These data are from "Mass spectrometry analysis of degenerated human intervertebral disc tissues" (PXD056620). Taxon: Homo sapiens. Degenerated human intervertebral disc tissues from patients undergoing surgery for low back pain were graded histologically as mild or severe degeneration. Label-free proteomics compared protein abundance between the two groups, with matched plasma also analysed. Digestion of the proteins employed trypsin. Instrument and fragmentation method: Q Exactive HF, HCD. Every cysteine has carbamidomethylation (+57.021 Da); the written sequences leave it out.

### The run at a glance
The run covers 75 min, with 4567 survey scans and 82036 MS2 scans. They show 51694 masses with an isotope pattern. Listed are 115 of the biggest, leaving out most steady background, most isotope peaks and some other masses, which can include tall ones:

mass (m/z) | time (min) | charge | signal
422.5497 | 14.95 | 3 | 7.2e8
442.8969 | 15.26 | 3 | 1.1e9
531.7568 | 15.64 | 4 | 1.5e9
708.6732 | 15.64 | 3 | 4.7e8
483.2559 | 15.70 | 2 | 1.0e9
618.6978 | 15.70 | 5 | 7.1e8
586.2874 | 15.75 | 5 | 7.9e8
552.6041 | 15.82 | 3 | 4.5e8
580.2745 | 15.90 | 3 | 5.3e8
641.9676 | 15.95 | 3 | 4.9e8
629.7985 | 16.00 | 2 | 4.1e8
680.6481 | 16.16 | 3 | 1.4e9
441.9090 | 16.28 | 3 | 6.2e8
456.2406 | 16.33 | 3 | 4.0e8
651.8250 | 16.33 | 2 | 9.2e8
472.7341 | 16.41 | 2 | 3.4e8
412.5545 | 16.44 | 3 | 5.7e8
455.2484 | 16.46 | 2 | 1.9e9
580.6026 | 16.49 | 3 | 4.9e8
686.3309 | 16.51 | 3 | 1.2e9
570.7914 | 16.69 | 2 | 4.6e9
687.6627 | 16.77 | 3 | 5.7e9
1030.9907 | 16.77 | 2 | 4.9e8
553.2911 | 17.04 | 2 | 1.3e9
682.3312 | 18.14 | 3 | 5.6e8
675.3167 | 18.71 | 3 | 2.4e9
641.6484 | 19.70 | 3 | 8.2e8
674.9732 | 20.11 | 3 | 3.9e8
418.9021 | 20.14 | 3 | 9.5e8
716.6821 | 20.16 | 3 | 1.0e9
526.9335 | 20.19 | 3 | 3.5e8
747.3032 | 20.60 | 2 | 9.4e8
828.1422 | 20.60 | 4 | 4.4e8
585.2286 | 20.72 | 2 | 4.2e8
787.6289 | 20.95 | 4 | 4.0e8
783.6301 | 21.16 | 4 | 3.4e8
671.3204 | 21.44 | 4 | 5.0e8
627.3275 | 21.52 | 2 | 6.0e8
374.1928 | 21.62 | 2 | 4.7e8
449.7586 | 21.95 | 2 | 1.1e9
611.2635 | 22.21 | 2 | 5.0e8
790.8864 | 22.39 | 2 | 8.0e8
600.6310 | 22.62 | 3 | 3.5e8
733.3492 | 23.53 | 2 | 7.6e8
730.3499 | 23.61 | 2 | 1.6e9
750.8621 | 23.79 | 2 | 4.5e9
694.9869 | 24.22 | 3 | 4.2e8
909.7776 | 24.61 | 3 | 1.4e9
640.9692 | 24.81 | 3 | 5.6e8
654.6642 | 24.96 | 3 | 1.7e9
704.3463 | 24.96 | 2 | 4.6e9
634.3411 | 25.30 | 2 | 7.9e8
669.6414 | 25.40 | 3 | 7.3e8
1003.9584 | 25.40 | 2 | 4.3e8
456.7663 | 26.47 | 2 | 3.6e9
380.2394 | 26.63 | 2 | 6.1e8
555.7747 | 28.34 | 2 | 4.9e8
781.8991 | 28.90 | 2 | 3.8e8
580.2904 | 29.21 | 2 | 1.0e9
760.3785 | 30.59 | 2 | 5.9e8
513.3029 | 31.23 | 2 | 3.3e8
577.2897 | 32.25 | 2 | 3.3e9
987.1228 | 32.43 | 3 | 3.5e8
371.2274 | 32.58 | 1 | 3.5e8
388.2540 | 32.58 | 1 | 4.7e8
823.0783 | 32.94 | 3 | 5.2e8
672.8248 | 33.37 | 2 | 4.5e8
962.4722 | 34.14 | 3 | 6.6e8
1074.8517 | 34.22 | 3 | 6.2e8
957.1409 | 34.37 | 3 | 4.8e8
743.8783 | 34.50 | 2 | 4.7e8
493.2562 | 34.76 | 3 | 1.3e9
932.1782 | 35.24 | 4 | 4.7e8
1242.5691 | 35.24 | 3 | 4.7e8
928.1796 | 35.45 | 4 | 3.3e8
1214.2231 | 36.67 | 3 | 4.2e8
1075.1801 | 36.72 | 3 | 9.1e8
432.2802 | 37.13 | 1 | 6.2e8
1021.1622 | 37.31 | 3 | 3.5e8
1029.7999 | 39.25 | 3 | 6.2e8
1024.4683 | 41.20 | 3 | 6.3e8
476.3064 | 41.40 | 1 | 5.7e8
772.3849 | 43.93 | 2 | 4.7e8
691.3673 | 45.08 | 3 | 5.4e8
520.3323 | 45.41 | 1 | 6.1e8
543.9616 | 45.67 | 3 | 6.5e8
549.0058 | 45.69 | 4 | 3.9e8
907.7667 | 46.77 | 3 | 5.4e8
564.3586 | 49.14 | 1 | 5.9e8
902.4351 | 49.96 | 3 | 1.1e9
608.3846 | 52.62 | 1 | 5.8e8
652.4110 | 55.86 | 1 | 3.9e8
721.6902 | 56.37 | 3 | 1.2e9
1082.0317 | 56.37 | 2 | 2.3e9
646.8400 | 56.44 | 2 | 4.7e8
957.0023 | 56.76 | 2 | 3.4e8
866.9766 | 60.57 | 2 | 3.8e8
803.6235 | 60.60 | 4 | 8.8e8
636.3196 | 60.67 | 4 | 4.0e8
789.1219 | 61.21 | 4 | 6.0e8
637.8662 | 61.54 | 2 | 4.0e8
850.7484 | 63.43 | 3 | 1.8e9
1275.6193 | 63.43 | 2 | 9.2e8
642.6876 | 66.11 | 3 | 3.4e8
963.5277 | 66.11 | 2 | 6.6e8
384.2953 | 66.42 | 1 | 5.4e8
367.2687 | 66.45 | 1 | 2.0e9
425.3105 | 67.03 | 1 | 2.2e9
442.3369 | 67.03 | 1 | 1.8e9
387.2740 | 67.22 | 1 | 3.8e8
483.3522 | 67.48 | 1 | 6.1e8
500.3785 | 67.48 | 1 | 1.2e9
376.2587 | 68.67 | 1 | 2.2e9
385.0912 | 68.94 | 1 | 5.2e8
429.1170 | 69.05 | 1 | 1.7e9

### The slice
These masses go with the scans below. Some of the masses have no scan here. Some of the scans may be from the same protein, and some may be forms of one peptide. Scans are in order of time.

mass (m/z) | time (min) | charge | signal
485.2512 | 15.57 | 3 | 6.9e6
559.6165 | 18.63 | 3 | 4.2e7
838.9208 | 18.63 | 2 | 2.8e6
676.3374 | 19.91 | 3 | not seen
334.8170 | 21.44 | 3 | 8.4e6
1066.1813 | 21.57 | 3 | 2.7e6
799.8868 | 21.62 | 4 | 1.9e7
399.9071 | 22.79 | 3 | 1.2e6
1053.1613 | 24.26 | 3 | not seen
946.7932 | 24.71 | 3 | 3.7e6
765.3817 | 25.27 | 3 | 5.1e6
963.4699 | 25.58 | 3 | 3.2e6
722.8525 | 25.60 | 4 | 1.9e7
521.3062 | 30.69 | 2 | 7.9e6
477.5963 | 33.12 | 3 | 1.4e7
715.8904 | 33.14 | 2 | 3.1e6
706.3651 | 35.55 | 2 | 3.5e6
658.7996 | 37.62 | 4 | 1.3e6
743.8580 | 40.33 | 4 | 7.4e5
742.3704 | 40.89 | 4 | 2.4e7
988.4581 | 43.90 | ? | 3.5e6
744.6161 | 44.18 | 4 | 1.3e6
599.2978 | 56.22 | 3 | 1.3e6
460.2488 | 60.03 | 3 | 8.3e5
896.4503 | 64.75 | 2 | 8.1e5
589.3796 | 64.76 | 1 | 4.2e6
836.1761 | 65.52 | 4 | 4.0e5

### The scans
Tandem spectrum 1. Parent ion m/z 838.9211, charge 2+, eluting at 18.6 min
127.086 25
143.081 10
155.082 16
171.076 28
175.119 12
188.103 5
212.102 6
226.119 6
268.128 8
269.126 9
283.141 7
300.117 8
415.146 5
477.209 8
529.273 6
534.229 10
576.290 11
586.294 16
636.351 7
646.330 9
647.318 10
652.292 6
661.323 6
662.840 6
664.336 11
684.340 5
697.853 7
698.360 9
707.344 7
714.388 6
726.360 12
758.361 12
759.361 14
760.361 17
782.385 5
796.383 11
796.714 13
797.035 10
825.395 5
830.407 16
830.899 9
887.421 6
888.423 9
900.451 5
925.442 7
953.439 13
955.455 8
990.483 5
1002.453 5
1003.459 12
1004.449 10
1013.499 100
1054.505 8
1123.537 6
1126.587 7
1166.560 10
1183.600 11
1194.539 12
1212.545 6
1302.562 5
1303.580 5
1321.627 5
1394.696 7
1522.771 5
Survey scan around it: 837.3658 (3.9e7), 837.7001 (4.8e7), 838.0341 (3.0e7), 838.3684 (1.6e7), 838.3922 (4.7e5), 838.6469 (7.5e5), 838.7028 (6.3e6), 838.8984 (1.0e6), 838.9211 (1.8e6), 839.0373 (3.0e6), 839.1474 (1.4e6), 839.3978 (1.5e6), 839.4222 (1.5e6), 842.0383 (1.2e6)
Peptide candidates: {"GPAGPNGIP(+15.99)GEKGPAGER": 0.90}
Protein: Collagen alpha-1(III) chain (COL3A1, P02461)
Interpreted peaks: y1 = 175.119, y5 = 529.273, y6 = 586.294, y7 = 714.388, y9 = 900.451, y10 = 1013.499, y11 = 1126.587, y12 = 1183.600, y14 = 1394.696, y14²⁺ = 697.853, y15²⁺ = 726.360, y16 = 1522.771, b2 = 155.082, b3 = 226.119, b4 = 283.141, b8 = 664.336, b6-NH3 = 477.209, b7-NH3 = 534.229, b8-H2O = 646.330, b8-NH3 = 647.318, b9-NH3 = 760.361, a2 = 127.086, parent-NH3²⁺ = 830.407, P(+15.99)G-CO internal = 143.081, P(+15.99)G internal = 171.076, PN internal = 212.102, GPN internal = 269.126, P(+15.99)GE internal = 300.117, y14²⁺ isotope = 698.360

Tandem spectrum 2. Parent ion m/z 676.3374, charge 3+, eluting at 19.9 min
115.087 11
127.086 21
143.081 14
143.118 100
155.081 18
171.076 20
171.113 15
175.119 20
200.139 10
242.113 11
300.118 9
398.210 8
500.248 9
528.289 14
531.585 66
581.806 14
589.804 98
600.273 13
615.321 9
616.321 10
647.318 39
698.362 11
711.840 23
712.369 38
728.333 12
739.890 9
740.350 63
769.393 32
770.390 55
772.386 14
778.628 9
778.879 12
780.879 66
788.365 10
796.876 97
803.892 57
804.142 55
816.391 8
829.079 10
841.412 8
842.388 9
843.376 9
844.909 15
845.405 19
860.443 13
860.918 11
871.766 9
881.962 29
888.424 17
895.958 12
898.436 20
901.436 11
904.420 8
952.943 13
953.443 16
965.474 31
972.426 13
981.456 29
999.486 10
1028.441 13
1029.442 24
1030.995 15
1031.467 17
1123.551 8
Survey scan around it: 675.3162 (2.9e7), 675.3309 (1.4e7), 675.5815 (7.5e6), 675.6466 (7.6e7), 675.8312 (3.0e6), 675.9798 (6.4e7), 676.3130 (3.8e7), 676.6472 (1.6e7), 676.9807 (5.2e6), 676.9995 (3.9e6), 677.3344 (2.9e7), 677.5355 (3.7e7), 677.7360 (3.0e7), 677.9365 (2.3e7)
Peptide candidates: {"GPAGIPGFP(+15.99)GMKGHRGFDGR": 0.15, "GPAGIP(+15.99)GFPGMKGHRGFDGR": 0.15}
Protein: Collagen alpha-1(III) chain (COL3A1, P02461), if the peptide is right
Interpreted peaks for the leading candidate: y1 = 175.119, y8 = 901.436, y15²⁺ = 816.391, b2 = 155.081, b18²⁺ = 898.436, a2 = 127.086

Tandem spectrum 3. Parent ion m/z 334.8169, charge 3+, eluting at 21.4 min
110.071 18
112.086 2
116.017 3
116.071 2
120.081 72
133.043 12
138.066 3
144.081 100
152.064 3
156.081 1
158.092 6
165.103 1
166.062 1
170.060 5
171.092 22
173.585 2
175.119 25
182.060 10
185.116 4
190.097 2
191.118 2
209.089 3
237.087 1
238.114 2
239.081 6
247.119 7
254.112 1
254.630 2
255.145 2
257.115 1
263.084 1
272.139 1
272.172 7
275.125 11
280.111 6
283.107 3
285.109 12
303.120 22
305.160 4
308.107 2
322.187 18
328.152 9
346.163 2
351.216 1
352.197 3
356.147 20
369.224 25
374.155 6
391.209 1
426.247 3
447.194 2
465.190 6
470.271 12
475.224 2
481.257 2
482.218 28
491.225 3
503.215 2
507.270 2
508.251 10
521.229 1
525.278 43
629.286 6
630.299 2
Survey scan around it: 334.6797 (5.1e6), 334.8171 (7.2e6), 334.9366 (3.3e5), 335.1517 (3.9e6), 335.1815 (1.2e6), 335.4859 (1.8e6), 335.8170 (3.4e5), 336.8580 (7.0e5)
Peptide candidates: {"(+27.99)-HHAFCFR": 0.85}
Protein: Aggrecan core protein (ACAN, P16112)
Interpreted peaks: y1 = 175.119, y2 = 322.187, y3 = 482.218, y4 = 629.286, b1 = 166.062, b2 = 303.120, b2²⁺ = 152.064, b3 = 374.155, b4 = 521.229, y1-NH3 = 158.092, y2-NH3 = 305.160, y3-NH3 = 465.190, b2-H2O = 285.109, b3-H2O = 356.147, b4-H2O = 503.215, a1 = 138.066, a2 = 275.125, a3 = 346.163, FC-CO internal = 280.111, FC internal = 308.107, immonium H = 110.071, immonium R-NH3 = 112.086, immonium F = 120.081, immonium C(cam) = 133.043

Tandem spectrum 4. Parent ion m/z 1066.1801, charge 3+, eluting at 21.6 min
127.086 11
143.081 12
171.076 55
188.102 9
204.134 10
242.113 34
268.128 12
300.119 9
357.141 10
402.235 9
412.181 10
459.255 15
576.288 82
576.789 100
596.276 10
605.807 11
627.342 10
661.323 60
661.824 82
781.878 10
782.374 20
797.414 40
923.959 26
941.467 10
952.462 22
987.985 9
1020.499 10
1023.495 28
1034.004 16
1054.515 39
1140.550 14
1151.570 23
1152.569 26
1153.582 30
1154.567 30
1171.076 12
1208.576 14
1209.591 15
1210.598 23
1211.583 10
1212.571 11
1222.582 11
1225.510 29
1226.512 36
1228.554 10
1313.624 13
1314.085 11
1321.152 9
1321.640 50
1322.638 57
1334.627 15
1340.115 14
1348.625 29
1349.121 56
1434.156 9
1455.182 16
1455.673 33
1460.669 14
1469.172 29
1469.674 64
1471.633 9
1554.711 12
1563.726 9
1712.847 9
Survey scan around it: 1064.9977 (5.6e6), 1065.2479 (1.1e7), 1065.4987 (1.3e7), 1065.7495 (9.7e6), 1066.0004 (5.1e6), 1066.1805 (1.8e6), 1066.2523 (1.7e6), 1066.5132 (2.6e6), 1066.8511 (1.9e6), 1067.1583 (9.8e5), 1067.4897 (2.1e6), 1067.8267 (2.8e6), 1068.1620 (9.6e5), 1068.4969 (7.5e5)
Peptide candidates: {"GAP(+15.99)GEKGEGGPP(+15.99)GVAGPP(+15.99)GGSGPAGP(+15.99)P(+15.99)GPQGVKGER": 0.15, "GAP(+15.99)GEKGEGGPP(+15.99)GVAGPP(+15.99)GGSGPAGPP(+15.99)GP(+15.99)QGVKGER": 0.15}
Protein: Collagen alpha-1(III) chain (COL3A1, P02461), if the peptide is right
Interpreted peaks for the leading candidate: y11 = 1153.582, y12 = 1210.598, y12²⁺ = 605.807, y20²⁺ = 923.959, y21²⁺ = 952.462, y22²⁺ = 987.985, y26²⁺ = 1171.076, y30²⁺ = 1321.152, y34³⁺ = 1023.495, b3 = 242.113, b14 = 1222.582, b29²⁺ = 1212.571, y17-NH3²⁺ = 781.878, y33-NH3²⁺ = 1469.674, b7-NH3 = 596.276

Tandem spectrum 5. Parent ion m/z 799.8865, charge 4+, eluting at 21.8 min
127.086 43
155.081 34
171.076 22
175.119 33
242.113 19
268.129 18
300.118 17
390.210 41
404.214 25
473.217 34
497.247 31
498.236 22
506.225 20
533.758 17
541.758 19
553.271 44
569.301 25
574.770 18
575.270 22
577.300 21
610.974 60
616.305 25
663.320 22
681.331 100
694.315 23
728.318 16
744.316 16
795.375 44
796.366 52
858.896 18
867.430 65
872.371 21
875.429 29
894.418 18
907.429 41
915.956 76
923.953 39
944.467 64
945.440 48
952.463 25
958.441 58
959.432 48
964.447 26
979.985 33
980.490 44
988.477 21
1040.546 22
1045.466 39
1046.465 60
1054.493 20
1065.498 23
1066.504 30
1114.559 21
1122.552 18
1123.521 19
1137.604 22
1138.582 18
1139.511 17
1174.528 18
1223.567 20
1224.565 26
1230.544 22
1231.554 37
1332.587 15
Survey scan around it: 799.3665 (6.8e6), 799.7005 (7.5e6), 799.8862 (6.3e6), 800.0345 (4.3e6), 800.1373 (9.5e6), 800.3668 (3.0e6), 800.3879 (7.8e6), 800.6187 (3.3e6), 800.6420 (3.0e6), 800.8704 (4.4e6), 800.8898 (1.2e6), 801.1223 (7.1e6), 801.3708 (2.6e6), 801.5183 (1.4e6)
Peptide candidates: {"GAP(+15.99)GEKGEGGP(+15.99)P(+15.99)GVAGPP(+15.99)GGSGPAGPP(+15.99)GPQGVKGER": 0.30}
Protein: Collagen alpha-1(III) chain (COL3A1, P02461), if the peptide is right
Interpreted peaks: y1 = 175.119, y10 = 1040.546, y11 = 1137.604, y11²⁺ = 569.301, y19²⁺ = 867.430, y20²⁺ = 915.956, y20³⁺ = 610.974, y21²⁺ = 944.467, y22²⁺ = 979.985, y25²⁺ = 1114.559, b3 = 242.113, GPP(+15.99) internal = 268.129, P(+15.99)GE internal = 300.118, y22²⁺ isotope = 980.490

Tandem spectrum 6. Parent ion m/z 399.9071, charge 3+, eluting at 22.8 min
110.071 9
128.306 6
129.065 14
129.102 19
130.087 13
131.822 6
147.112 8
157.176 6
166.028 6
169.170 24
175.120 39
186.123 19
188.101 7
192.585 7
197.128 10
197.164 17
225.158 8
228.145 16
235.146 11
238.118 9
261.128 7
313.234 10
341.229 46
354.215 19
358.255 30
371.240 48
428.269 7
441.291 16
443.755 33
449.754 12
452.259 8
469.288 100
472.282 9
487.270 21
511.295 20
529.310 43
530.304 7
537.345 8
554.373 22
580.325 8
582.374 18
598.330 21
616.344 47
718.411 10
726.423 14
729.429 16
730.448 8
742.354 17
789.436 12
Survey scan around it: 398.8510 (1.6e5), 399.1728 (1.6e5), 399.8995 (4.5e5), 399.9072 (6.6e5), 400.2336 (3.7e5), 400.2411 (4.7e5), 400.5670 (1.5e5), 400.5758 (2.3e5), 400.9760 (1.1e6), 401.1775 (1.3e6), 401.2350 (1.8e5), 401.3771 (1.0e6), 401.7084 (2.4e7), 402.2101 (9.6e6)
Peptide candidates: {"RALQLSGTPVR": 0.99}
Protein: Serine protease HTRA3 (HTRA3, P83110)
Interpreted peaks: y1 = 175.120, y3 = 371.240, y3²⁺ = 186.123, y4 = 472.282, y5 = 529.310, y6 = 616.344, y7 = 729.429, b2 = 228.145, b3 = 341.229, b4 = 469.288, b4²⁺ = 235.146, b5 = 582.374, b7 = 726.423, y3-NH3 = 354.215, y5-H2O = 511.295, y6-H2O = 598.330, b4-NH3 = 452.259, a3 = 313.234, a4 = 441.291, a5 = 554.373, PV internal = 197.128

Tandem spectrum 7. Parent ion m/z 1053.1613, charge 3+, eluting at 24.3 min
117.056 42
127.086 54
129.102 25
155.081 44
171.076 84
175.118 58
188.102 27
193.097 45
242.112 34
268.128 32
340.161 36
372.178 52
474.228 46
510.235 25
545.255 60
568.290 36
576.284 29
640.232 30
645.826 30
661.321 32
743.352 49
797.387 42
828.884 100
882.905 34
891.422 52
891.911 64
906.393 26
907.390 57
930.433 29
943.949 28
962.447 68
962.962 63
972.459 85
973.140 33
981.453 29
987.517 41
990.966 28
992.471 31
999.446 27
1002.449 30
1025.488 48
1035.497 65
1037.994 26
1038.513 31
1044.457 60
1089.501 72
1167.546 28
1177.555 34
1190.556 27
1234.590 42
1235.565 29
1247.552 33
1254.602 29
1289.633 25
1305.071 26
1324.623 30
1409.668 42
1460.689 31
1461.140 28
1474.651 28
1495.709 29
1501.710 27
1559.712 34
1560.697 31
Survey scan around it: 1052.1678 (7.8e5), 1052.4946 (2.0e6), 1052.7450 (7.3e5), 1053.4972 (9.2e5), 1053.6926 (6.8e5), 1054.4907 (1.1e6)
Peptide candidates: {"GGAGPP(+15.99)GPEGGKGAAGPP(+15.99)GPP(+15.99)GAAGTP(+15.99)GLQGM(+15.99)P(+15.99)GER": 0.35}
Protein: Collagen alpha-1(III) chain (COL3A1, P02461), if the peptide is right
Interpreted peaks: y1 = 175.118, y4 = 474.228, y10 = 1089.501, y10²⁺ = 545.255, y11 = 1190.556, y12 = 1247.552, y16 = 1559.712, y17²⁺ = 828.884, y20²⁺ = 962.447, y21²⁺ = 990.966, y29²⁺ = 1324.623, y31²⁺ = 1409.668, b5 = 340.161, b7 = 510.235, b13 = 1035.497, b15 = 1177.555, b16 = 1234.590, b19 = 1501.710, y13-CH4SO = 1254.602, y16-CH4SO = 1495.709, b29-H2O²⁺ = 1167.546, P(+15.99)GA internal = 242.112, GPP(+15.99) internal = 268.128

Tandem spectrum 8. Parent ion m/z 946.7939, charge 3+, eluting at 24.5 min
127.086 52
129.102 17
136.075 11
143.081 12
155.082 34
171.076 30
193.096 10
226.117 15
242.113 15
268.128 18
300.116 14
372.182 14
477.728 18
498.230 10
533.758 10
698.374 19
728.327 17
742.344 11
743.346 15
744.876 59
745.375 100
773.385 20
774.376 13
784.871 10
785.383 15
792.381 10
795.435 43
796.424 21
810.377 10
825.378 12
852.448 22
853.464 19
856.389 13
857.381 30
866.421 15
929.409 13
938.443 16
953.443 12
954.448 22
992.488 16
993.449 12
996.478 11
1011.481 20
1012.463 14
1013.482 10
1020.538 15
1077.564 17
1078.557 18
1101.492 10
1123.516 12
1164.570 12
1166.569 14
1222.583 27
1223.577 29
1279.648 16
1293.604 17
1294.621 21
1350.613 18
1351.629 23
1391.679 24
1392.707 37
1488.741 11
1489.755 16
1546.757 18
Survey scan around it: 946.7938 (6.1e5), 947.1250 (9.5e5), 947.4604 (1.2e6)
Peptide candidates: {"GAP(+15.99)GEKGEGGPP(+15.99)GVAGPP(+15.99)GGSGPAGPP(+15.99)GPQGVK": 0.35}
Protein: Collagen alpha-1(III) chain (COL3A1, P02461), if the peptide is right
Interpreted peaks: y7 = 698.374, y8 = 795.435, y9 = 852.448, y11 = 1020.538, y12 = 1077.564, y16 = 1391.679, y17 = 1488.741, y17²⁺ = 744.876, y18²⁺ = 773.385, y30³⁺ = 866.421, b3 = 242.113, b8 = 742.344, b10 = 856.389, b11 = 953.443, b13 = 1123.516, b14 = 1222.583, b15 = 1293.604, b16 = 1350.613, y1-H2O = 129.102, b25-H2O²⁺ = 1013.482, AGP internal = 226.117, GPP(+15.99) internal = 268.128, P(+15.99)GE internal = 300.116, y17²⁺ isotope = 745.375, b14 isotope = 1223.577, y17 isotope = 1489.755

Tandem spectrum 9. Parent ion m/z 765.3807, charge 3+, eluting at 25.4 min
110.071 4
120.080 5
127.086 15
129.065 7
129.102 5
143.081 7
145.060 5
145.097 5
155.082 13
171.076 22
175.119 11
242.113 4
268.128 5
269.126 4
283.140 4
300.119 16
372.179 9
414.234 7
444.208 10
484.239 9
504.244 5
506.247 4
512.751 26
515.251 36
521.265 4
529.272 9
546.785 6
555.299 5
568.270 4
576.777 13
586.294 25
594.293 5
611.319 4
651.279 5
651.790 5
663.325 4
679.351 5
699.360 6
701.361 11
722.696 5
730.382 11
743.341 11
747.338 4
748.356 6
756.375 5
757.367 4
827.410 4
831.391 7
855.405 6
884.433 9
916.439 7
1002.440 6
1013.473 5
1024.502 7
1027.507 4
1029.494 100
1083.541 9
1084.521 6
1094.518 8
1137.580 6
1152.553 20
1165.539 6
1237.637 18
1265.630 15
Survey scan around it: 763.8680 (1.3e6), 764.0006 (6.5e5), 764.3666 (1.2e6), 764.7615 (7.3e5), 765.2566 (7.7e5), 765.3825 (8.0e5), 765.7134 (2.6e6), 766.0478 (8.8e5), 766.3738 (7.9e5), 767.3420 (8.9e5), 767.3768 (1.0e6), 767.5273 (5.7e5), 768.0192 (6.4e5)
Peptide candidates: no confident match

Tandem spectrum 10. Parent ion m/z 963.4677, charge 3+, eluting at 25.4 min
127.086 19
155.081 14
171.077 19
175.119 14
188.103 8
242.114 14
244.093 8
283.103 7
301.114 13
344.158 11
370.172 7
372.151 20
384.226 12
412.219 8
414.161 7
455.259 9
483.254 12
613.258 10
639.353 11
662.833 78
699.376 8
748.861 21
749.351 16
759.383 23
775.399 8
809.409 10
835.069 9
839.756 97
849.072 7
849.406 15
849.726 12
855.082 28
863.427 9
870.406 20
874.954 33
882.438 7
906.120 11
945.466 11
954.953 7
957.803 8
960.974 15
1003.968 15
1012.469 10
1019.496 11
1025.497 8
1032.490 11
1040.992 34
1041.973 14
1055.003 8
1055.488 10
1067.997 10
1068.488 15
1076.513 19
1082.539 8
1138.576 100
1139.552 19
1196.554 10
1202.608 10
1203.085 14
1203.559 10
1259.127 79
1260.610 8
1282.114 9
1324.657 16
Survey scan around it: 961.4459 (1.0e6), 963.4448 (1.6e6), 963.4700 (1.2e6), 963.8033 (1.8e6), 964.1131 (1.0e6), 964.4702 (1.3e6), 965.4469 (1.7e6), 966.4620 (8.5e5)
Peptide candidates: {"GDAGAP(+15.99)GAP(+15.99)GGKGDAGAP(+15.99)GERGPP(+15.99)GLAGAP(+15.99)GLR": 0.35}
Protein: Collagen alpha-1(III) chain (COL3A1, P02461), if the peptide is right
Interpreted peaks: y1 = 175.119, y16²⁺ = 775.399, y19²⁺ = 874.954, y21²⁺ = 960.974, y25²⁺ = 1138.576, y27²⁺ = 1202.608, y28²⁺ = 1259.127, y30³⁺ = 882.438, y31³⁺ = 906.120, b3 = 244.093, b4 = 301.114, b5 = 372.151, b8 = 613.258, b4-H2O = 283.103, a5 = 344.158, GAP(+15.99) internal = 242.114, P(+15.99)GLAG internal = 412.219, P(+15.99)GLAGA internal = 483.254

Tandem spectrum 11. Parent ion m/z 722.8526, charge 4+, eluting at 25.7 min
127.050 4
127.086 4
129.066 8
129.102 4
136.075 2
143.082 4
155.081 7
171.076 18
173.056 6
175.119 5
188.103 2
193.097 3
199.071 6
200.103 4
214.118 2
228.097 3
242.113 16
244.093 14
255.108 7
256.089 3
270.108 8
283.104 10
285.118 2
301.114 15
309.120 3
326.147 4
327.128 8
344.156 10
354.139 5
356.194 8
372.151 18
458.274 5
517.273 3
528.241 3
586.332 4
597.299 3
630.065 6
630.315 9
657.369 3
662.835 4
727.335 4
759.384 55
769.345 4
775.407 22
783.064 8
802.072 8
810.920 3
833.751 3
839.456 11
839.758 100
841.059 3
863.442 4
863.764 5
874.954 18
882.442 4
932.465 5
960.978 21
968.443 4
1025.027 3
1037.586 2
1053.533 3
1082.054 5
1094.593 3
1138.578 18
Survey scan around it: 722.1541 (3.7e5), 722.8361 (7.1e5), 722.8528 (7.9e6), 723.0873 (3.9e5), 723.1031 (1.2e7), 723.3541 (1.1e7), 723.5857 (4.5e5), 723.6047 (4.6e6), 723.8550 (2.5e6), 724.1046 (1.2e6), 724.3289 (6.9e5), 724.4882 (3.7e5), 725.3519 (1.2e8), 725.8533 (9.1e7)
Peptide candidates: {"GDAGAP(+15.99)GAP(+15.99)GGKGDAGAP(+15.99)GERGPP(+15.99)GLAGAP(+15.99)GLR": 0.70}
Protein: Collagen alpha-1(III) chain (COL3A1, P02461), if the peptide is right
Interpreted peaks: y1 = 175.119, y4 = 458.274, y6 = 586.332, y7 = 657.369, y11 = 1037.586, y12 = 1094.593, y16²⁺ = 775.407, y16³⁺ = 517.273, y17²⁺ = 810.920, y19²⁺ = 874.954, y20²⁺ = 932.465, y21²⁺ = 960.978, y22²⁺ = 1025.027, y23²⁺ = 1053.533, y24²⁺ = 1082.054, y25²⁺ = 1138.578, y25³⁺ = 759.384, y26³⁺ = 783.064, y27³⁺ = 802.072, y28³⁺ = 839.758, y29³⁺ = 863.442, y30³⁺ = 882.442, b2 = 173.056, b3 = 244.093, b4 = 301.114, b5 = 372.151, b12 = 968.443, b4-H2O = 283.104, b5-H2O = 354.139, a5 = 344.156, GP-CO internal = 127.086, AG internal = 129.066, P(+15.99)G-CO internal = 143.082, GP internal = 155.081, P(+15.99)G internal = 171.076, AGA internal = 200.103, P(+15.99)GG internal = 228.097, GAP(+15.99) internal = 242.113, P(+15.99)GGK internal = 356.194, P(+15.99)GGKGD internal = 528.241

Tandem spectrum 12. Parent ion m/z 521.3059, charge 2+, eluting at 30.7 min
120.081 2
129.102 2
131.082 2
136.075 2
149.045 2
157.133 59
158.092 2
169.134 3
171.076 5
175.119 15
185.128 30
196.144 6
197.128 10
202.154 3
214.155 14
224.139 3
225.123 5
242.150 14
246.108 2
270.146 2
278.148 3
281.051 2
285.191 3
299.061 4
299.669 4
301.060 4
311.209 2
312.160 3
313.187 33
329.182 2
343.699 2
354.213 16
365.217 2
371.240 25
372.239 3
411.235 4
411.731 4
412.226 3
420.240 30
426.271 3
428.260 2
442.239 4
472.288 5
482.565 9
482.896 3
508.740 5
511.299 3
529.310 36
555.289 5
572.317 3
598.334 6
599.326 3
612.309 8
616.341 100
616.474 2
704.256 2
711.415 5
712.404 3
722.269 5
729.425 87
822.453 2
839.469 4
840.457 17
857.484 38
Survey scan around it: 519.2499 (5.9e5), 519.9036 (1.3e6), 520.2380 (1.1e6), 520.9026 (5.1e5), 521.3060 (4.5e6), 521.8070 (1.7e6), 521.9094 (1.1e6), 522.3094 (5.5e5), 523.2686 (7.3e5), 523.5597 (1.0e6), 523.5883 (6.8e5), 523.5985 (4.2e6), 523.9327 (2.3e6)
Relative to scan 6, the neutral mass is about 156.10 Da lighter. Recurring here: that scan's y1, y3, y4, y5, y6 and y7. Moved by the same mass: scan 6's b3 to 185.128 (b2 here), b4 to 313.187 (b3 here), b5 to 426.271 (b4 here).
Peptide candidates: {"ALQLSGTPVR": 0.99}
Protein: Serine protease HTRA3 (HTRA3, P83110)
Interpreted peaks: y1 = 175.119, y3 = 371.240, y4 = 472.288, y5 = 529.310, y6 = 616.341, y7 = 729.425, y7²⁺ = 365.217, y8 = 857.484, b2 = 185.128, b3 = 313.187, b4 = 426.271, y1-NH3 = 158.092, y3-NH3 = 354.213, y5-H2O = 511.299, y6-H2O = 598.334, y6-H2O²⁺ = 299.669, y7-H2O = 711.415, y7-NH3 = 712.404, y8-H2O = 839.469, y8-NH3 = 840.457, y8-H2O²⁺ = 420.240, a2 = 157.133, a3 = 285.191, PV-CO internal = 169.134, PV internal = 197.128, LQ-CO internal = 214.155, LQ internal = 242.150, SGT internal = 246.108, QLS internal = 329.182

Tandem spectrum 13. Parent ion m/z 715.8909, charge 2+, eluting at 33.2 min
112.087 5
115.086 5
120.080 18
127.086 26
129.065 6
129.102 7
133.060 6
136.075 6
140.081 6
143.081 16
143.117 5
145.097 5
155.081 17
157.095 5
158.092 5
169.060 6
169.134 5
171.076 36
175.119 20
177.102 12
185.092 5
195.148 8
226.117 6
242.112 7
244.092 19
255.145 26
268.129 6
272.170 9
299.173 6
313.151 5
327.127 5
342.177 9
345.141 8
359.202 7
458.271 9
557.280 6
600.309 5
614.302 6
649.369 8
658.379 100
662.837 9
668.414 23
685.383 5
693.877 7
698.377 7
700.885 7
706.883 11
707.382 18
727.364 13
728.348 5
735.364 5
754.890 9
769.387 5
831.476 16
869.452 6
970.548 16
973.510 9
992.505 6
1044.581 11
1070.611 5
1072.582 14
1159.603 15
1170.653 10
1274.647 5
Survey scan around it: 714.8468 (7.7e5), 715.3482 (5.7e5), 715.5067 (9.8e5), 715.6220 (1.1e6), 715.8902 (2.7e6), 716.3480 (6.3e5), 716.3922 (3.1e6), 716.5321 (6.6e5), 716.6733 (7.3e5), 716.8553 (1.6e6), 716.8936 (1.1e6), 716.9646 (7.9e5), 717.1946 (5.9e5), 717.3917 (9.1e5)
Peptide candidates: {"DQTVRYPIVSPR": 0.99}
Protein: Aggrecan core protein (ACAN, P16112)
Interpreted peaks: y1 = 175.119, y2 = 272.170, y3 = 359.202, y4 = 458.271, y6 = 668.414, y7 = 831.476, y11²⁺ = 658.379, b2 = 244.092, b3 = 345.141, b5 = 600.309, b8 = 973.510, b9 = 1072.582, b10 = 1159.603, y1-NH3 = 158.092, y2-NH3 = 255.145, y3-NH3 = 342.177, y8-NH3 = 970.548, y10-NH3 = 1170.653, y11-H2O²⁺ = 649.369, b3-H2O = 327.127, a9 = 1044.581, parent-H2O²⁺ = 706.883, parent-NH3²⁺ = 707.382, SP-CO internal = 157.095, SP internal = 185.092, immonium R-NH3 = 112.087, immonium Y = 136.075

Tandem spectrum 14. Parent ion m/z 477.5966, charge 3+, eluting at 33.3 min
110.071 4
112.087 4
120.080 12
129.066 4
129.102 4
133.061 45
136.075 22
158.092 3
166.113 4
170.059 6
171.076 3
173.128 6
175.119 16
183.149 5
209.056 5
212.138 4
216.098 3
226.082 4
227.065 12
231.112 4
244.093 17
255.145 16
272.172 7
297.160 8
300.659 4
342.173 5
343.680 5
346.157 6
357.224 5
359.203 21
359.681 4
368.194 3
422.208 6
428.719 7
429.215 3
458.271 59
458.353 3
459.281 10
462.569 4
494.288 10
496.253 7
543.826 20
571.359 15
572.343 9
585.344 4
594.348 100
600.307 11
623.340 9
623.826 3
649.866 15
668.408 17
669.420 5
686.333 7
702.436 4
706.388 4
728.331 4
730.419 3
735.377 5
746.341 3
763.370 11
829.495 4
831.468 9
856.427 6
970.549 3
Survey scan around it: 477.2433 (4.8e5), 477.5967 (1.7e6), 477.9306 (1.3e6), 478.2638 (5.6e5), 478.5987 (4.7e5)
The same neutral mass as scan 13, at another charge and at about the same time. Recurring here: that scan's b2, b5, y1, y2, y3, y4, y6 and y7.
Peptide candidates: {"DQTVRYPIVSPR": 0.99}
Protein: Aggrecan core protein (ACAN, P16112)
Interpreted peaks: y1 = 175.119, y2 = 272.172, y3 = 359.203, y4 = 458.271, y5 = 571.359, y6 = 668.408, y7 = 831.468, y8²⁺ = 494.288, y9²⁺ = 543.826, y10²⁺ = 594.348, b2 = 244.093, b5 = 600.307, b5²⁺ = 300.659, b6 = 763.370, y1-NH3 = 158.092, y2-NH3 = 255.145, y3-NH3 = 342.173, y8-NH3 = 970.549, y10-H2O²⁺ = 585.344, y11-NH3²⁺ = 649.866, b2-H2O = 226.082, b2-NH3 = 227.065, b6-NH3 = 746.341, b7-NH3²⁺ = 422.208, a2 = 216.098, a6 = 735.377, TVR internal = 357.224, immonium R-NH3 = 112.087, immonium Y = 136.075

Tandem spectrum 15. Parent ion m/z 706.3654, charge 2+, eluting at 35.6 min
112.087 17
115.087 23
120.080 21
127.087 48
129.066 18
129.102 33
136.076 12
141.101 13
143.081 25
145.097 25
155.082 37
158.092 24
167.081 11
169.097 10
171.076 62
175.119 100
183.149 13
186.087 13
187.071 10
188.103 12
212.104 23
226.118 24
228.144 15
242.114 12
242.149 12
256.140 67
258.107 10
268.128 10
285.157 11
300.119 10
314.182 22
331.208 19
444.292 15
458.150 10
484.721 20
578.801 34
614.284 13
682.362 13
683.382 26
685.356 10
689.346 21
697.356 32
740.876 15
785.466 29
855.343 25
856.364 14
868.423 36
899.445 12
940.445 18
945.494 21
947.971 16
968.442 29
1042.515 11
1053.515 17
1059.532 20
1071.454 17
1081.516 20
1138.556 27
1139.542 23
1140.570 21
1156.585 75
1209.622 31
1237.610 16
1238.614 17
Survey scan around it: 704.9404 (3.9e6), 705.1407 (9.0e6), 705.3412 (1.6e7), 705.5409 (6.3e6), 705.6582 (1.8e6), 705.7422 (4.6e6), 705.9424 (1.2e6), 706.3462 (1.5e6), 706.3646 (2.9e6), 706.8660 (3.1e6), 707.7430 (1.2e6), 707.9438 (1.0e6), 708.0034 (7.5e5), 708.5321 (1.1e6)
Peptide candidates: {"(+27.99)-ARPNCGGNLLGVR": 0.80}
Protein: Aggrecan core protein (ACAN, P16112), if the peptide is right
Interpreted peaks: y1 = 175.119, y3 = 331.208, y4 = 444.292, y8 = 785.466, y9 = 945.494, y10 = 1059.532, y11 = 1156.585, y11²⁺ = 578.801, b2 = 256.140, b8 = 855.343, b9 = 968.442, b9²⁺ = 484.721, b10 = 1081.516, b12 = 1237.610, y1-NH3 = 158.092, y3-NH3 = 314.182, y10-NH3 = 1042.515, a2 = 228.144, a9 = 940.445, a12 = 1209.622, parent-H2O²⁺ = 697.356, PN internal = 212.104, GNL internal = 285.157, immonium R-NH3 = 112.087, b12 isotope = 1238.614

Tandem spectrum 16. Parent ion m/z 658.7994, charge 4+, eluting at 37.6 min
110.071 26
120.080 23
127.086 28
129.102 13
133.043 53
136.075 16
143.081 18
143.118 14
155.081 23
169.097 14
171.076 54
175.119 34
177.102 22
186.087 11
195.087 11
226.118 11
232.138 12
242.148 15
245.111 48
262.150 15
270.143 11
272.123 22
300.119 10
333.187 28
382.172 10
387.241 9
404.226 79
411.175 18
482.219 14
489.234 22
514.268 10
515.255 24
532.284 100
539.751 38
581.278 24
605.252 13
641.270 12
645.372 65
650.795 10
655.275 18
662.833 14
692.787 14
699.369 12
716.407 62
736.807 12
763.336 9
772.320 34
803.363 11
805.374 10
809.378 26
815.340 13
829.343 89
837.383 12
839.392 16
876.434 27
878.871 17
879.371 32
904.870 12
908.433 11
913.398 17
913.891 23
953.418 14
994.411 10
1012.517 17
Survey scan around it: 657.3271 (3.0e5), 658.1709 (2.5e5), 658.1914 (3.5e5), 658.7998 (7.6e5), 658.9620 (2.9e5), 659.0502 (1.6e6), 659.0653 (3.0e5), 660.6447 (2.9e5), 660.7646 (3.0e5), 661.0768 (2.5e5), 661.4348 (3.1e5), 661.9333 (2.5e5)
Peptide candidates: {"WSHAVCGTDGHTYANVCALQAASR": 0.99}
Protein: Serine protease HTRA3 (HTRA3, P83110)
Interpreted peaks: y1 = 175.119, y2 = 262.150, y3 = 333.187, y4 = 404.226, y5 = 532.284, y6 = 645.372, y7 = 716.407, y8 = 876.434, b3 = 411.175, b4 = 482.219, b5 = 581.278, b12²⁺ = 655.275, b13²⁺ = 736.807, b14²⁺ = 772.320, b15²⁺ = 829.343, b16²⁺ = 878.871, b18²⁺ = 994.411, y5-H2O = 514.268, y5-NH3 = 515.255, y7-NH3 = 699.369, AA internal = 143.081, AN internal = 186.087, GH internal = 195.087, LQ internal = 242.148, immonium H = 110.071, immonium C(cam) = 133.043, immonium Y = 136.075, b16²⁺ isotope = 879.371

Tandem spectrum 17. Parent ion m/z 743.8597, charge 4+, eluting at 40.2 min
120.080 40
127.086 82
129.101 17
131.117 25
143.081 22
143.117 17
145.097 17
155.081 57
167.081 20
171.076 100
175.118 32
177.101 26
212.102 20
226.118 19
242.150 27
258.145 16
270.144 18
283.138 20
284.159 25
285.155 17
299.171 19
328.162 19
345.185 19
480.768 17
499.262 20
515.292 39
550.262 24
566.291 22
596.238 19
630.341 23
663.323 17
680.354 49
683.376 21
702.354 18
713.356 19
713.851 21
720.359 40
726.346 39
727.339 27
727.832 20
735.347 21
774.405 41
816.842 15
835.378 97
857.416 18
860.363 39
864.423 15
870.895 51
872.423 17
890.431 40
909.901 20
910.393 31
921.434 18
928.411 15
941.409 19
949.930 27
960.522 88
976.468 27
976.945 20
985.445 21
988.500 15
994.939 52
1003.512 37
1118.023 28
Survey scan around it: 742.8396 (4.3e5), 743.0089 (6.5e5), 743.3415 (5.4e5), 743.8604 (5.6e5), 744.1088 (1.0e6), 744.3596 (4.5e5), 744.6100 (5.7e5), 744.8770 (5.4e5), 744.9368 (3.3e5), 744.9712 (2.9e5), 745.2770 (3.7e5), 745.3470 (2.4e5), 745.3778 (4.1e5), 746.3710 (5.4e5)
Peptide candidates: {"GPP(+15.99)GPQGLP(+15.99)GLAGTAGEPGRDGNP(+15.99)GSDGLP(+15.99)GR": 0.15, "GPP(+15.99)GPQGLP(+15.99)GLAGTAGEP(+15.99)GRDGNPGSDGLP(+15.99)GR": 0.15}
Protein: Collagen alpha-1(III) chain (COL3A1, P02461), if the peptide is right
Interpreted peaks for the leading candidate: y1 = 175.118, y3 = 345.185, y5 = 515.292, y17²⁺ = 835.378, y18²⁺ = 870.895, y20²⁺ = 949.930, y21²⁺ = 985.445, b2 = 155.081, b6 = 550.262, b8 = 720.359, b10 = 890.431, b11 = 1003.512, y3-NH3 = 328.162, y20-NH3²⁺ = 941.409, y21-NH3²⁺ = 976.945, y24-H2O²⁺ = 1118.023, b8-H2O = 702.354, b10-H2O = 872.423, a2 = 127.086, GLA internal = 242.150, GPQ internal = 283.138, GLP(+15.99) internal = 284.159, QGL internal = 299.171, P(+15.99)GPQGL internal = 566.291

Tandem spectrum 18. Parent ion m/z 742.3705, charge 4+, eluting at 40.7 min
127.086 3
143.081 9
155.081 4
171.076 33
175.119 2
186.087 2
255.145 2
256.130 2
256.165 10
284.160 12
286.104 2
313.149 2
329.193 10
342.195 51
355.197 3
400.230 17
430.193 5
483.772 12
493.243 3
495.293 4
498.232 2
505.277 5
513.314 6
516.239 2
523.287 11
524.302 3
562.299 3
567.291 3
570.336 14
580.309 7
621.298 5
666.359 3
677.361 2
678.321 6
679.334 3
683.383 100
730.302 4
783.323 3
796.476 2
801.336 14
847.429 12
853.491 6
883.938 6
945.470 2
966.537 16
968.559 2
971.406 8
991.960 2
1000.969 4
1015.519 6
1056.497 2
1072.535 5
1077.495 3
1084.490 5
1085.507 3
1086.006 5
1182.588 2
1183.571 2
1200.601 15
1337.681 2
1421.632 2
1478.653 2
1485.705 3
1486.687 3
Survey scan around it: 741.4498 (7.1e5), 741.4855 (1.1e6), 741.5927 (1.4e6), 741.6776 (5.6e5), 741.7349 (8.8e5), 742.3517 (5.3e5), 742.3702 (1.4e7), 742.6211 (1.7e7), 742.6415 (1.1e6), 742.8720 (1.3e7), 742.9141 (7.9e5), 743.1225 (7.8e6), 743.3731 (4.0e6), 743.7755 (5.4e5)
Peptide candidates: unassigned

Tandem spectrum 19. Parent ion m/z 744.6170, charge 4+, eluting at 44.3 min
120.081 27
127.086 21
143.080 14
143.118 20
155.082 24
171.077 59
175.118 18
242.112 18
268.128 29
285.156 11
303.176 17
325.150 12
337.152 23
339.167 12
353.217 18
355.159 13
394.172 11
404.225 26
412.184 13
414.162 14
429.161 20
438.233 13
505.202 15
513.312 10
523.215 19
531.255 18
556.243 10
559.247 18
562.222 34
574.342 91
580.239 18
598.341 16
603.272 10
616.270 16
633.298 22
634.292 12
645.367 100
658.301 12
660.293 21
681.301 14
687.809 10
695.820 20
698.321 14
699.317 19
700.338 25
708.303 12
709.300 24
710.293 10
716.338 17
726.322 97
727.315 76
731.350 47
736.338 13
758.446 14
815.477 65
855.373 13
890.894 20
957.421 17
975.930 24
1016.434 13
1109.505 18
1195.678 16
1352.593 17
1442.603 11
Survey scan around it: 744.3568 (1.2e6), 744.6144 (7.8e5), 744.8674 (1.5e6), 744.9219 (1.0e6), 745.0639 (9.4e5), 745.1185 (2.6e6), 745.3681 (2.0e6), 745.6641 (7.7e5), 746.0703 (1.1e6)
Peptide candidates: {"GDAGQP(+15.99)GEKGSP(+15.99)GAQGP(+15.99)P(+15.99)GAP(+15.99)GPLGIAGITGAR": 0.30}
Protein: Collagen alpha-1(III) chain (COL3A1, P02461), if the peptide is right
Interpreted peaks: y1 = 175.118, y3 = 303.176, y4 = 404.225, y6 = 574.342, y7 = 645.367, y8 = 758.446, y9 = 815.477, y11²⁺ = 513.312, y13 = 1195.678, y13²⁺ = 598.341, b19²⁺ = 855.373, b20²⁺ = 890.894, b22²⁺ = 975.930, b25²⁺ = 1109.505, b15-NH3 = 1352.593, P(+15.99)GA internal = 242.112, P(+15.99)GP internal = 268.128, AP(+15.99)GP internal = 339.167, P(+15.99)P(+15.99)GA internal = 355.159, QGP(+15.99)P(+15.99) internal = 412.184, P(+15.99)GPLG internal = 438.233

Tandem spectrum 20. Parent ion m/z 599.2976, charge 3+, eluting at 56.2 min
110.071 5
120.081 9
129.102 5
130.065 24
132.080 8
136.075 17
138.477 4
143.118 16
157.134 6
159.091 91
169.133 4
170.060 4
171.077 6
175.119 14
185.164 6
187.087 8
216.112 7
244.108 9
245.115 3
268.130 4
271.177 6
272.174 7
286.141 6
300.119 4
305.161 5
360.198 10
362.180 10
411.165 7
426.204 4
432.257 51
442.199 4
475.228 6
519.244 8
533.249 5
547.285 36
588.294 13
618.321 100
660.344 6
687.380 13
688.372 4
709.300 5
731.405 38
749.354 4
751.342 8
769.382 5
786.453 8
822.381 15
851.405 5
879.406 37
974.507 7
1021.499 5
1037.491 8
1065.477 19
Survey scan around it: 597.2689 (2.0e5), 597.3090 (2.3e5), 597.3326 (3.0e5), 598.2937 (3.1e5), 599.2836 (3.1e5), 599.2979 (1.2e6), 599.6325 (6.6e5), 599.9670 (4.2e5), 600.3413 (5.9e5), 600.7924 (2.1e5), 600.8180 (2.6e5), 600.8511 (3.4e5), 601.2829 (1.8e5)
Peptide candidates: {"GLDK(+14.02)CYAGWLADGSLR": 0.85}
Protein: Aggrecan core protein (ACAN, P16112)
Interpreted peaks: y1 = 175.119, y4 = 432.257, y5 = 547.285, y6 = 618.321, y7 = 731.405, y9 = 974.507, b3 = 286.141, b6 = 751.342, b7 = 822.381, b8 = 879.406, b9 = 1065.477, b9²⁺ = 533.249, y2-NH3 = 271.177, b3-H2O = 268.130, a2 = 143.118, a8 = 851.405, a9 = 1037.491, GW-CO internal = 216.112, GW internal = 244.108, immonium Y = 136.075, immonium W = 159.091

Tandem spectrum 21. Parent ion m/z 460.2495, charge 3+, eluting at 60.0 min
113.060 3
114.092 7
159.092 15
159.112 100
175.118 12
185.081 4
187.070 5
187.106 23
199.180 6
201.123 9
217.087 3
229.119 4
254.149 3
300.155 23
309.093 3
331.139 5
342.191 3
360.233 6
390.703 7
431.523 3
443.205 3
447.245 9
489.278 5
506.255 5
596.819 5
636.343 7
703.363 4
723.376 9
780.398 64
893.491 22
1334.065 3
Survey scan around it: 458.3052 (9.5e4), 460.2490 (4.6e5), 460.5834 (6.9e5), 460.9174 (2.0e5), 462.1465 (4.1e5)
Peptide candidates: {"SVADLLGSFEGKR": 0.99}
Protein: Coiled-coil domain-containing protein 80 (CCDC80, Q76M96)
Interpreted peaks: y1 = 175.118, y3 = 360.233, y4 = 489.278, y5 = 636.343, y6 = 723.376, y7 = 780.398, y7²⁺ = 390.703, y8 = 893.491, y8²⁺ = 447.245, y11²⁺ = 596.819, b2 = 187.106, a2 = 159.112, AD internal = 187.070, DL-CO internal = 201.123, DL internal = 229.119, ADL internal = 300.155

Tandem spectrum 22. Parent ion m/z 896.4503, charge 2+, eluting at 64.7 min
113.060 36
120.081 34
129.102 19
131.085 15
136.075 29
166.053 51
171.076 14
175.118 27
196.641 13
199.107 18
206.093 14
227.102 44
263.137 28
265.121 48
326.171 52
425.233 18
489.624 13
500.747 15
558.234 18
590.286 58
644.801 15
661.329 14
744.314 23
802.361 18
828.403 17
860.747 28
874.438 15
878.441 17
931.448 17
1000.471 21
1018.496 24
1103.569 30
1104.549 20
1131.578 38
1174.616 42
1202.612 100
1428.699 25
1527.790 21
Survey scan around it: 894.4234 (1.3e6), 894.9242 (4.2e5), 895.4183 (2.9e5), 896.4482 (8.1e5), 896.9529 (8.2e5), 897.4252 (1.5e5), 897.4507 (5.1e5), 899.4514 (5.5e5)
Peptide candidates: {"RGNDDLLFSIAPEVVM(+15.99)": 0.99}
Protein: Serine protease HTRA3 (HTRA3, P83110)
Interpreted peaks: y1 = 166.053, y2 = 265.121, y5 = 590.286, y6 = 661.329, b5 = 558.234, b8 = 931.448, b9 = 1018.496, b10 = 1131.578, b11 = 1202.612, b13 = 1428.699, b14 = 1527.790, y10-H2O = 1103.569, b9-H2O = 1000.471, b9-H2O²⁺ = 500.747, a11 = 1174.616, PE-CO internal = 199.107, PE internal = 227.102, PEV internal = 326.171, immonium F = 120.081

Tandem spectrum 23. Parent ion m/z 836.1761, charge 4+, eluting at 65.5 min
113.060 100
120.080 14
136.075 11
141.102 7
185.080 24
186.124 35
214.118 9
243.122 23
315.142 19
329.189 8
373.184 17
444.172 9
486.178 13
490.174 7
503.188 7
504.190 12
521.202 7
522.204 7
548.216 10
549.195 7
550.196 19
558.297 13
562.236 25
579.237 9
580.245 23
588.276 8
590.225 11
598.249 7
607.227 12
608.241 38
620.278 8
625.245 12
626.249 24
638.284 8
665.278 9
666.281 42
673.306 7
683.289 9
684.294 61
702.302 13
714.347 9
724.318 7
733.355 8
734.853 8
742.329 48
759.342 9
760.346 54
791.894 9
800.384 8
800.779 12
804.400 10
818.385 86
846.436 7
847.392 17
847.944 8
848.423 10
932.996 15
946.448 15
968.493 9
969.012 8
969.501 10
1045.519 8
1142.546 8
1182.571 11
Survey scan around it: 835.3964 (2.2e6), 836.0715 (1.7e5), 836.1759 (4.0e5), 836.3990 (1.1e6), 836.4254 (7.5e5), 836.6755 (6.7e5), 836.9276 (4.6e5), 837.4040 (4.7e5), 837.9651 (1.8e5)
Peptide candidates: {"NVPLSSGSGFIMSEAGLIITNAHVVSSN(+0.98)SAAPGR": 0.85}
Protein: Serine protease HTRA3 (HTRA3, P83110)
Interpreted peaks: y3 = 329.189, y6 = 558.297, y8 = 760.346, y9 = 847.392, y11 = 1045.519, y12 = 1182.571, y15²⁺ = 734.853, y17²⁺ = 847.944, y19²⁺ = 932.996, y20²⁺ = 968.493, y25³⁺ = 848.423, b2 = 214.118, b10 = 946.448, y8-H2O = 742.329, a2 = 186.124, immonium F = 120.080

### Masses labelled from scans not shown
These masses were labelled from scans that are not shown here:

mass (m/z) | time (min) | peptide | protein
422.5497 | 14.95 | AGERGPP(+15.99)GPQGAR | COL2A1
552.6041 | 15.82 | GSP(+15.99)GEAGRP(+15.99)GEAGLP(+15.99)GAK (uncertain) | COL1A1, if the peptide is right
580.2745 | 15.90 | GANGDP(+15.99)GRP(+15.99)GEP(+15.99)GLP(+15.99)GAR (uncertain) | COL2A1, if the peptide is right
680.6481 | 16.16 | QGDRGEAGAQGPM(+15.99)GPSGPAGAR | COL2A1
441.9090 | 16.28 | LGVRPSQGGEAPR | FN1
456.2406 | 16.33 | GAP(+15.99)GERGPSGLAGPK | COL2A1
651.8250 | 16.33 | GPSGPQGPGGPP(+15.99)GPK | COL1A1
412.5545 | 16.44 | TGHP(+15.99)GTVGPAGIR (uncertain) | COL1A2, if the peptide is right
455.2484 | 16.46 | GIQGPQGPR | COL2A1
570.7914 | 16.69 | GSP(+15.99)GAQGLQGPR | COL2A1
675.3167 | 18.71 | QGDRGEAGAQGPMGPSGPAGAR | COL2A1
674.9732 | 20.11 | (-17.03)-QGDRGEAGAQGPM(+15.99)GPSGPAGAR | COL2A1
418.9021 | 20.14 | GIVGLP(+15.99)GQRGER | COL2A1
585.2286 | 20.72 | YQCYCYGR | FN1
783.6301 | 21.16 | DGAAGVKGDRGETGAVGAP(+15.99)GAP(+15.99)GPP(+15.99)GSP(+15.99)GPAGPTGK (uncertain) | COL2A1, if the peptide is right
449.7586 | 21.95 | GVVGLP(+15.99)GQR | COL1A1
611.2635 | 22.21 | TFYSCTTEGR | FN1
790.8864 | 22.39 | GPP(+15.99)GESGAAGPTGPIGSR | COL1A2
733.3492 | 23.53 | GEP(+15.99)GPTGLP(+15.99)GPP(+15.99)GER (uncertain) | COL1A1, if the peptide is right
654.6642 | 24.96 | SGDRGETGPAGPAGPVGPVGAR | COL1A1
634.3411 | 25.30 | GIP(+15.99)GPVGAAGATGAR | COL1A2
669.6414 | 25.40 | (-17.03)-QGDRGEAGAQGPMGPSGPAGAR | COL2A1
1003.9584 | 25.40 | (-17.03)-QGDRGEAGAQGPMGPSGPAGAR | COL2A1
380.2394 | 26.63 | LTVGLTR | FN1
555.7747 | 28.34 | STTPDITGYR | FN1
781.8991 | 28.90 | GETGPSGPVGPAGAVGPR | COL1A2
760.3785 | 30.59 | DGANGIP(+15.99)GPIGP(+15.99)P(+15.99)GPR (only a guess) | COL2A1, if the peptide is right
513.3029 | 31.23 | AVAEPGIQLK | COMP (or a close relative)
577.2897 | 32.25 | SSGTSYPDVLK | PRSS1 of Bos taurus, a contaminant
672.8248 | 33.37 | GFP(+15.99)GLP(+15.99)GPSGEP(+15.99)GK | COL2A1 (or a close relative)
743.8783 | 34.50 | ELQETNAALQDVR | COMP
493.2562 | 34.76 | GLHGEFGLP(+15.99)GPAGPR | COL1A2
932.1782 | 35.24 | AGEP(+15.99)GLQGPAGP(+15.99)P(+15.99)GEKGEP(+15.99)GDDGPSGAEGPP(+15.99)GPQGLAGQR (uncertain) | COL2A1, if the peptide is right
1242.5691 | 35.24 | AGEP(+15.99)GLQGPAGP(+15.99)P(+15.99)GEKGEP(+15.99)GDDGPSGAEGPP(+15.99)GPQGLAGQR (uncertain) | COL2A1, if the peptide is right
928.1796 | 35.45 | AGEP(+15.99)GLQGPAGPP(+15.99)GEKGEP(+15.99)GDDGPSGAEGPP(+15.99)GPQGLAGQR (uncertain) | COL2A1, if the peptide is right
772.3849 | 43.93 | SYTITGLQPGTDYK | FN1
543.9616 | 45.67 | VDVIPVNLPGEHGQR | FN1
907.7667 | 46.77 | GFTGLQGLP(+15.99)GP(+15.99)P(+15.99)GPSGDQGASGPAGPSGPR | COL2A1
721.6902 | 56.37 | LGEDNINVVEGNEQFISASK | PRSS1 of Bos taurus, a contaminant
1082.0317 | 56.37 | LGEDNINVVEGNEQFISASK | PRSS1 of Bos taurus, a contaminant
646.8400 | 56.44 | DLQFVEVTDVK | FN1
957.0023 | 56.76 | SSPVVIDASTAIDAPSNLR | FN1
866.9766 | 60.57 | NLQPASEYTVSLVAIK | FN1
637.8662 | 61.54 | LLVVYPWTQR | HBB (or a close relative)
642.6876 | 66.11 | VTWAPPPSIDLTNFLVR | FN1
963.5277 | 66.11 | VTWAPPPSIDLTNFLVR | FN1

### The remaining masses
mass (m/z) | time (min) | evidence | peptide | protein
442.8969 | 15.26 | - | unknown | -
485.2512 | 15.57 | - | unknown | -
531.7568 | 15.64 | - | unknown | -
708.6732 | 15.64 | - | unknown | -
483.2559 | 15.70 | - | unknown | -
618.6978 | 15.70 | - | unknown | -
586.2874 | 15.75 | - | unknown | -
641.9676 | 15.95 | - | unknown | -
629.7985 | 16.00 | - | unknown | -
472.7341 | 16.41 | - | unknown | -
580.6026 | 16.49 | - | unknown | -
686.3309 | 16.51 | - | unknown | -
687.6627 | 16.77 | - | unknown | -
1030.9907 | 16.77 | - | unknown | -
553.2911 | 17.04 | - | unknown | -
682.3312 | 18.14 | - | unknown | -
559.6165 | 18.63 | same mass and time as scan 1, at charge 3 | GPAGPNGIP(+15.99)GEKGPAGER | COL3A1
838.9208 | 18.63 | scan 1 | GPAGPNGIP(+15.99)GEKGPAGER | COL3A1
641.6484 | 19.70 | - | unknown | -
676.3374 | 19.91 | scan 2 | GPAGIPGFP(+15.99)GMKGHRGFDGR (only a guess) | COL3A1, if the peptide is right
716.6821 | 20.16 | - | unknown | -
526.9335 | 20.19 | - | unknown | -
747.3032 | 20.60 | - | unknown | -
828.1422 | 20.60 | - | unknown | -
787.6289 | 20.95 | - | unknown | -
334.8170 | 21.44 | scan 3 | (+27.99)-HHAFCFR | ACAN
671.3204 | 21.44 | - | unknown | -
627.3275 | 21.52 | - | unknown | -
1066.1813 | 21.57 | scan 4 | GAP(+15.99)GEKGEGGPP(+15.99)GVAGPP(+15.99)GGSGPAGP(+15.99)P(+15.99)GPQGVKGER (only a guess) | COL3A1, if the peptide is right
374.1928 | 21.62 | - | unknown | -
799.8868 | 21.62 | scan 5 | GAP(+15.99)GEKGEGGP(+15.99)P(+15.99)GVAGPP(+15.99)GGSGPAGPP(+15.99)GPQGVKGER (only a guess) | COL3A1, if the peptide is right
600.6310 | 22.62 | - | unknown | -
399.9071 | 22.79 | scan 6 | RALQLSGTPVR | HTRA3
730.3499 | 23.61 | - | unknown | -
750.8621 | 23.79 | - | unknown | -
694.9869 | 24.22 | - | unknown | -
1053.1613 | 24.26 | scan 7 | GGAGPP(+15.99)GPEGGKGAAGPP(+15.99)GPP(+15.99)GAAGTP(+15.99)GLQGM(+15.99)P(+15.99)GER (only a guess) | COL3A1, if the peptide is right
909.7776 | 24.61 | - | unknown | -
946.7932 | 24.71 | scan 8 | GAP(+15.99)GEKGEGGPP(+15.99)GVAGPP(+15.99)GGSGPAGPP(+15.99)GPQGVK (only a guess) | COL3A1, if the peptide is right
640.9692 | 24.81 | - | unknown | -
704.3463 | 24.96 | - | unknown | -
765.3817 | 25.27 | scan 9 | unknown | -
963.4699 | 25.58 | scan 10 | GDAGAP(+15.99)GAP(+15.99)GGKGDAGAP(+15.99)GERGPP(+15.99)GLAGAP(+15.99)GLR (only a guess) | COL3A1, if the peptide is right
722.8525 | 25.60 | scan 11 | GDAGAP(+15.99)GAP(+15.99)GGKGDAGAP(+15.99)GERGPP(+15.99)GLAGAP(+15.99)GLR (uncertain) | COL3A1, if the peptide is right
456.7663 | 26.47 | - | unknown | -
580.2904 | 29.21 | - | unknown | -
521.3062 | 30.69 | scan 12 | ALQLSGTPVR | HTRA3
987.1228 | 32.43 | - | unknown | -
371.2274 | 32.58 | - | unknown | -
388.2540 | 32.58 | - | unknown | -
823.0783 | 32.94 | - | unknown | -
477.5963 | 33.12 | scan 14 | DQTVRYPIVSPR | ACAN
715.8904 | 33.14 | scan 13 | DQTVRYPIVSPR | ACAN
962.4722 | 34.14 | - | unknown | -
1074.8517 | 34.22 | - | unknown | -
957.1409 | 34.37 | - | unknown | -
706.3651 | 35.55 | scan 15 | (+27.99)-ARPNCGGNLLGVR (uncertain) | ACAN, if the peptide is right
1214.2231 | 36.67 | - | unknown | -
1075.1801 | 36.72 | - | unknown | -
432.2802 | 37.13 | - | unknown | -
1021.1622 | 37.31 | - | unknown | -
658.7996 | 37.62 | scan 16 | WSHAVCGTDGHTYANVCALQAASR | HTRA3
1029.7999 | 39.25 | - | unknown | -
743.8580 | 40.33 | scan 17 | GPP(+15.99)GPQGLP(+15.99)GLAGTAGEPGRDGNP(+15.99)GSDGLP(+15.99)GR (only a guess) | COL3A1, if the peptide is right
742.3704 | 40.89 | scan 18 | unknown | -
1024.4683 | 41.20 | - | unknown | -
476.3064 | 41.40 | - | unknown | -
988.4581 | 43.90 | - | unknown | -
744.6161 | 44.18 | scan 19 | GDAGQP(+15.99)GEKGSP(+15.99)GAQGP(+15.99)P(+15.99)GAP(+15.99)GPLGIAGITGAR (only a guess) | COL3A1, if the peptide is right
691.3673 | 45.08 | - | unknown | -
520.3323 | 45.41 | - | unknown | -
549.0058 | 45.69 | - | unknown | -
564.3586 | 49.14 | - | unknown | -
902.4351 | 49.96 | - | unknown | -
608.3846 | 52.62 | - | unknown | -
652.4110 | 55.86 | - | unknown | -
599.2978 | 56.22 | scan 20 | GLDK(+14.02)CYAGWLADGSLR | ACAN
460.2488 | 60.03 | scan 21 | SVADLLGSFEGKR | CCDC80
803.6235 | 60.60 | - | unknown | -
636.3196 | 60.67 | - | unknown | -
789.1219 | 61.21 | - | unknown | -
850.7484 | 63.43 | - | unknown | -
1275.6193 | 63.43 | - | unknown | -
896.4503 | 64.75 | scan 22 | RGNDDLLFSIAPEVVM(+15.99) | HTRA3
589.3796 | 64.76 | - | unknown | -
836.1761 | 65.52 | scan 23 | NVPLSSGSGFIMSEAGLIITNAHVVSSN(+0.98)SAAPGR | HTRA3
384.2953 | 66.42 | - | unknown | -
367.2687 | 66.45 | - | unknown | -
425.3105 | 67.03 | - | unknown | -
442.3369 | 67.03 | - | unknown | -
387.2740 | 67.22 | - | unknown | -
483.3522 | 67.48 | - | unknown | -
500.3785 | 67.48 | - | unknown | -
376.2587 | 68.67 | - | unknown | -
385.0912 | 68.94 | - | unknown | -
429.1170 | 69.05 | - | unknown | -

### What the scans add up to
- Scans 3, 13, 14 and 20: 3 peptides of Aggrecan core protein (ACAN, P16112). These scans cover residues 531-542, 618-633 and 669-675 of its 2530 residues. Scan 15 may belong here too.
- Scans 6, 12, 16, 22 and 23: 5 peptides of Serine protease HTRA3 (HTRA3, P83110). These scans cover residues 85-119, 169-202 and 438-453 of its 453 residues.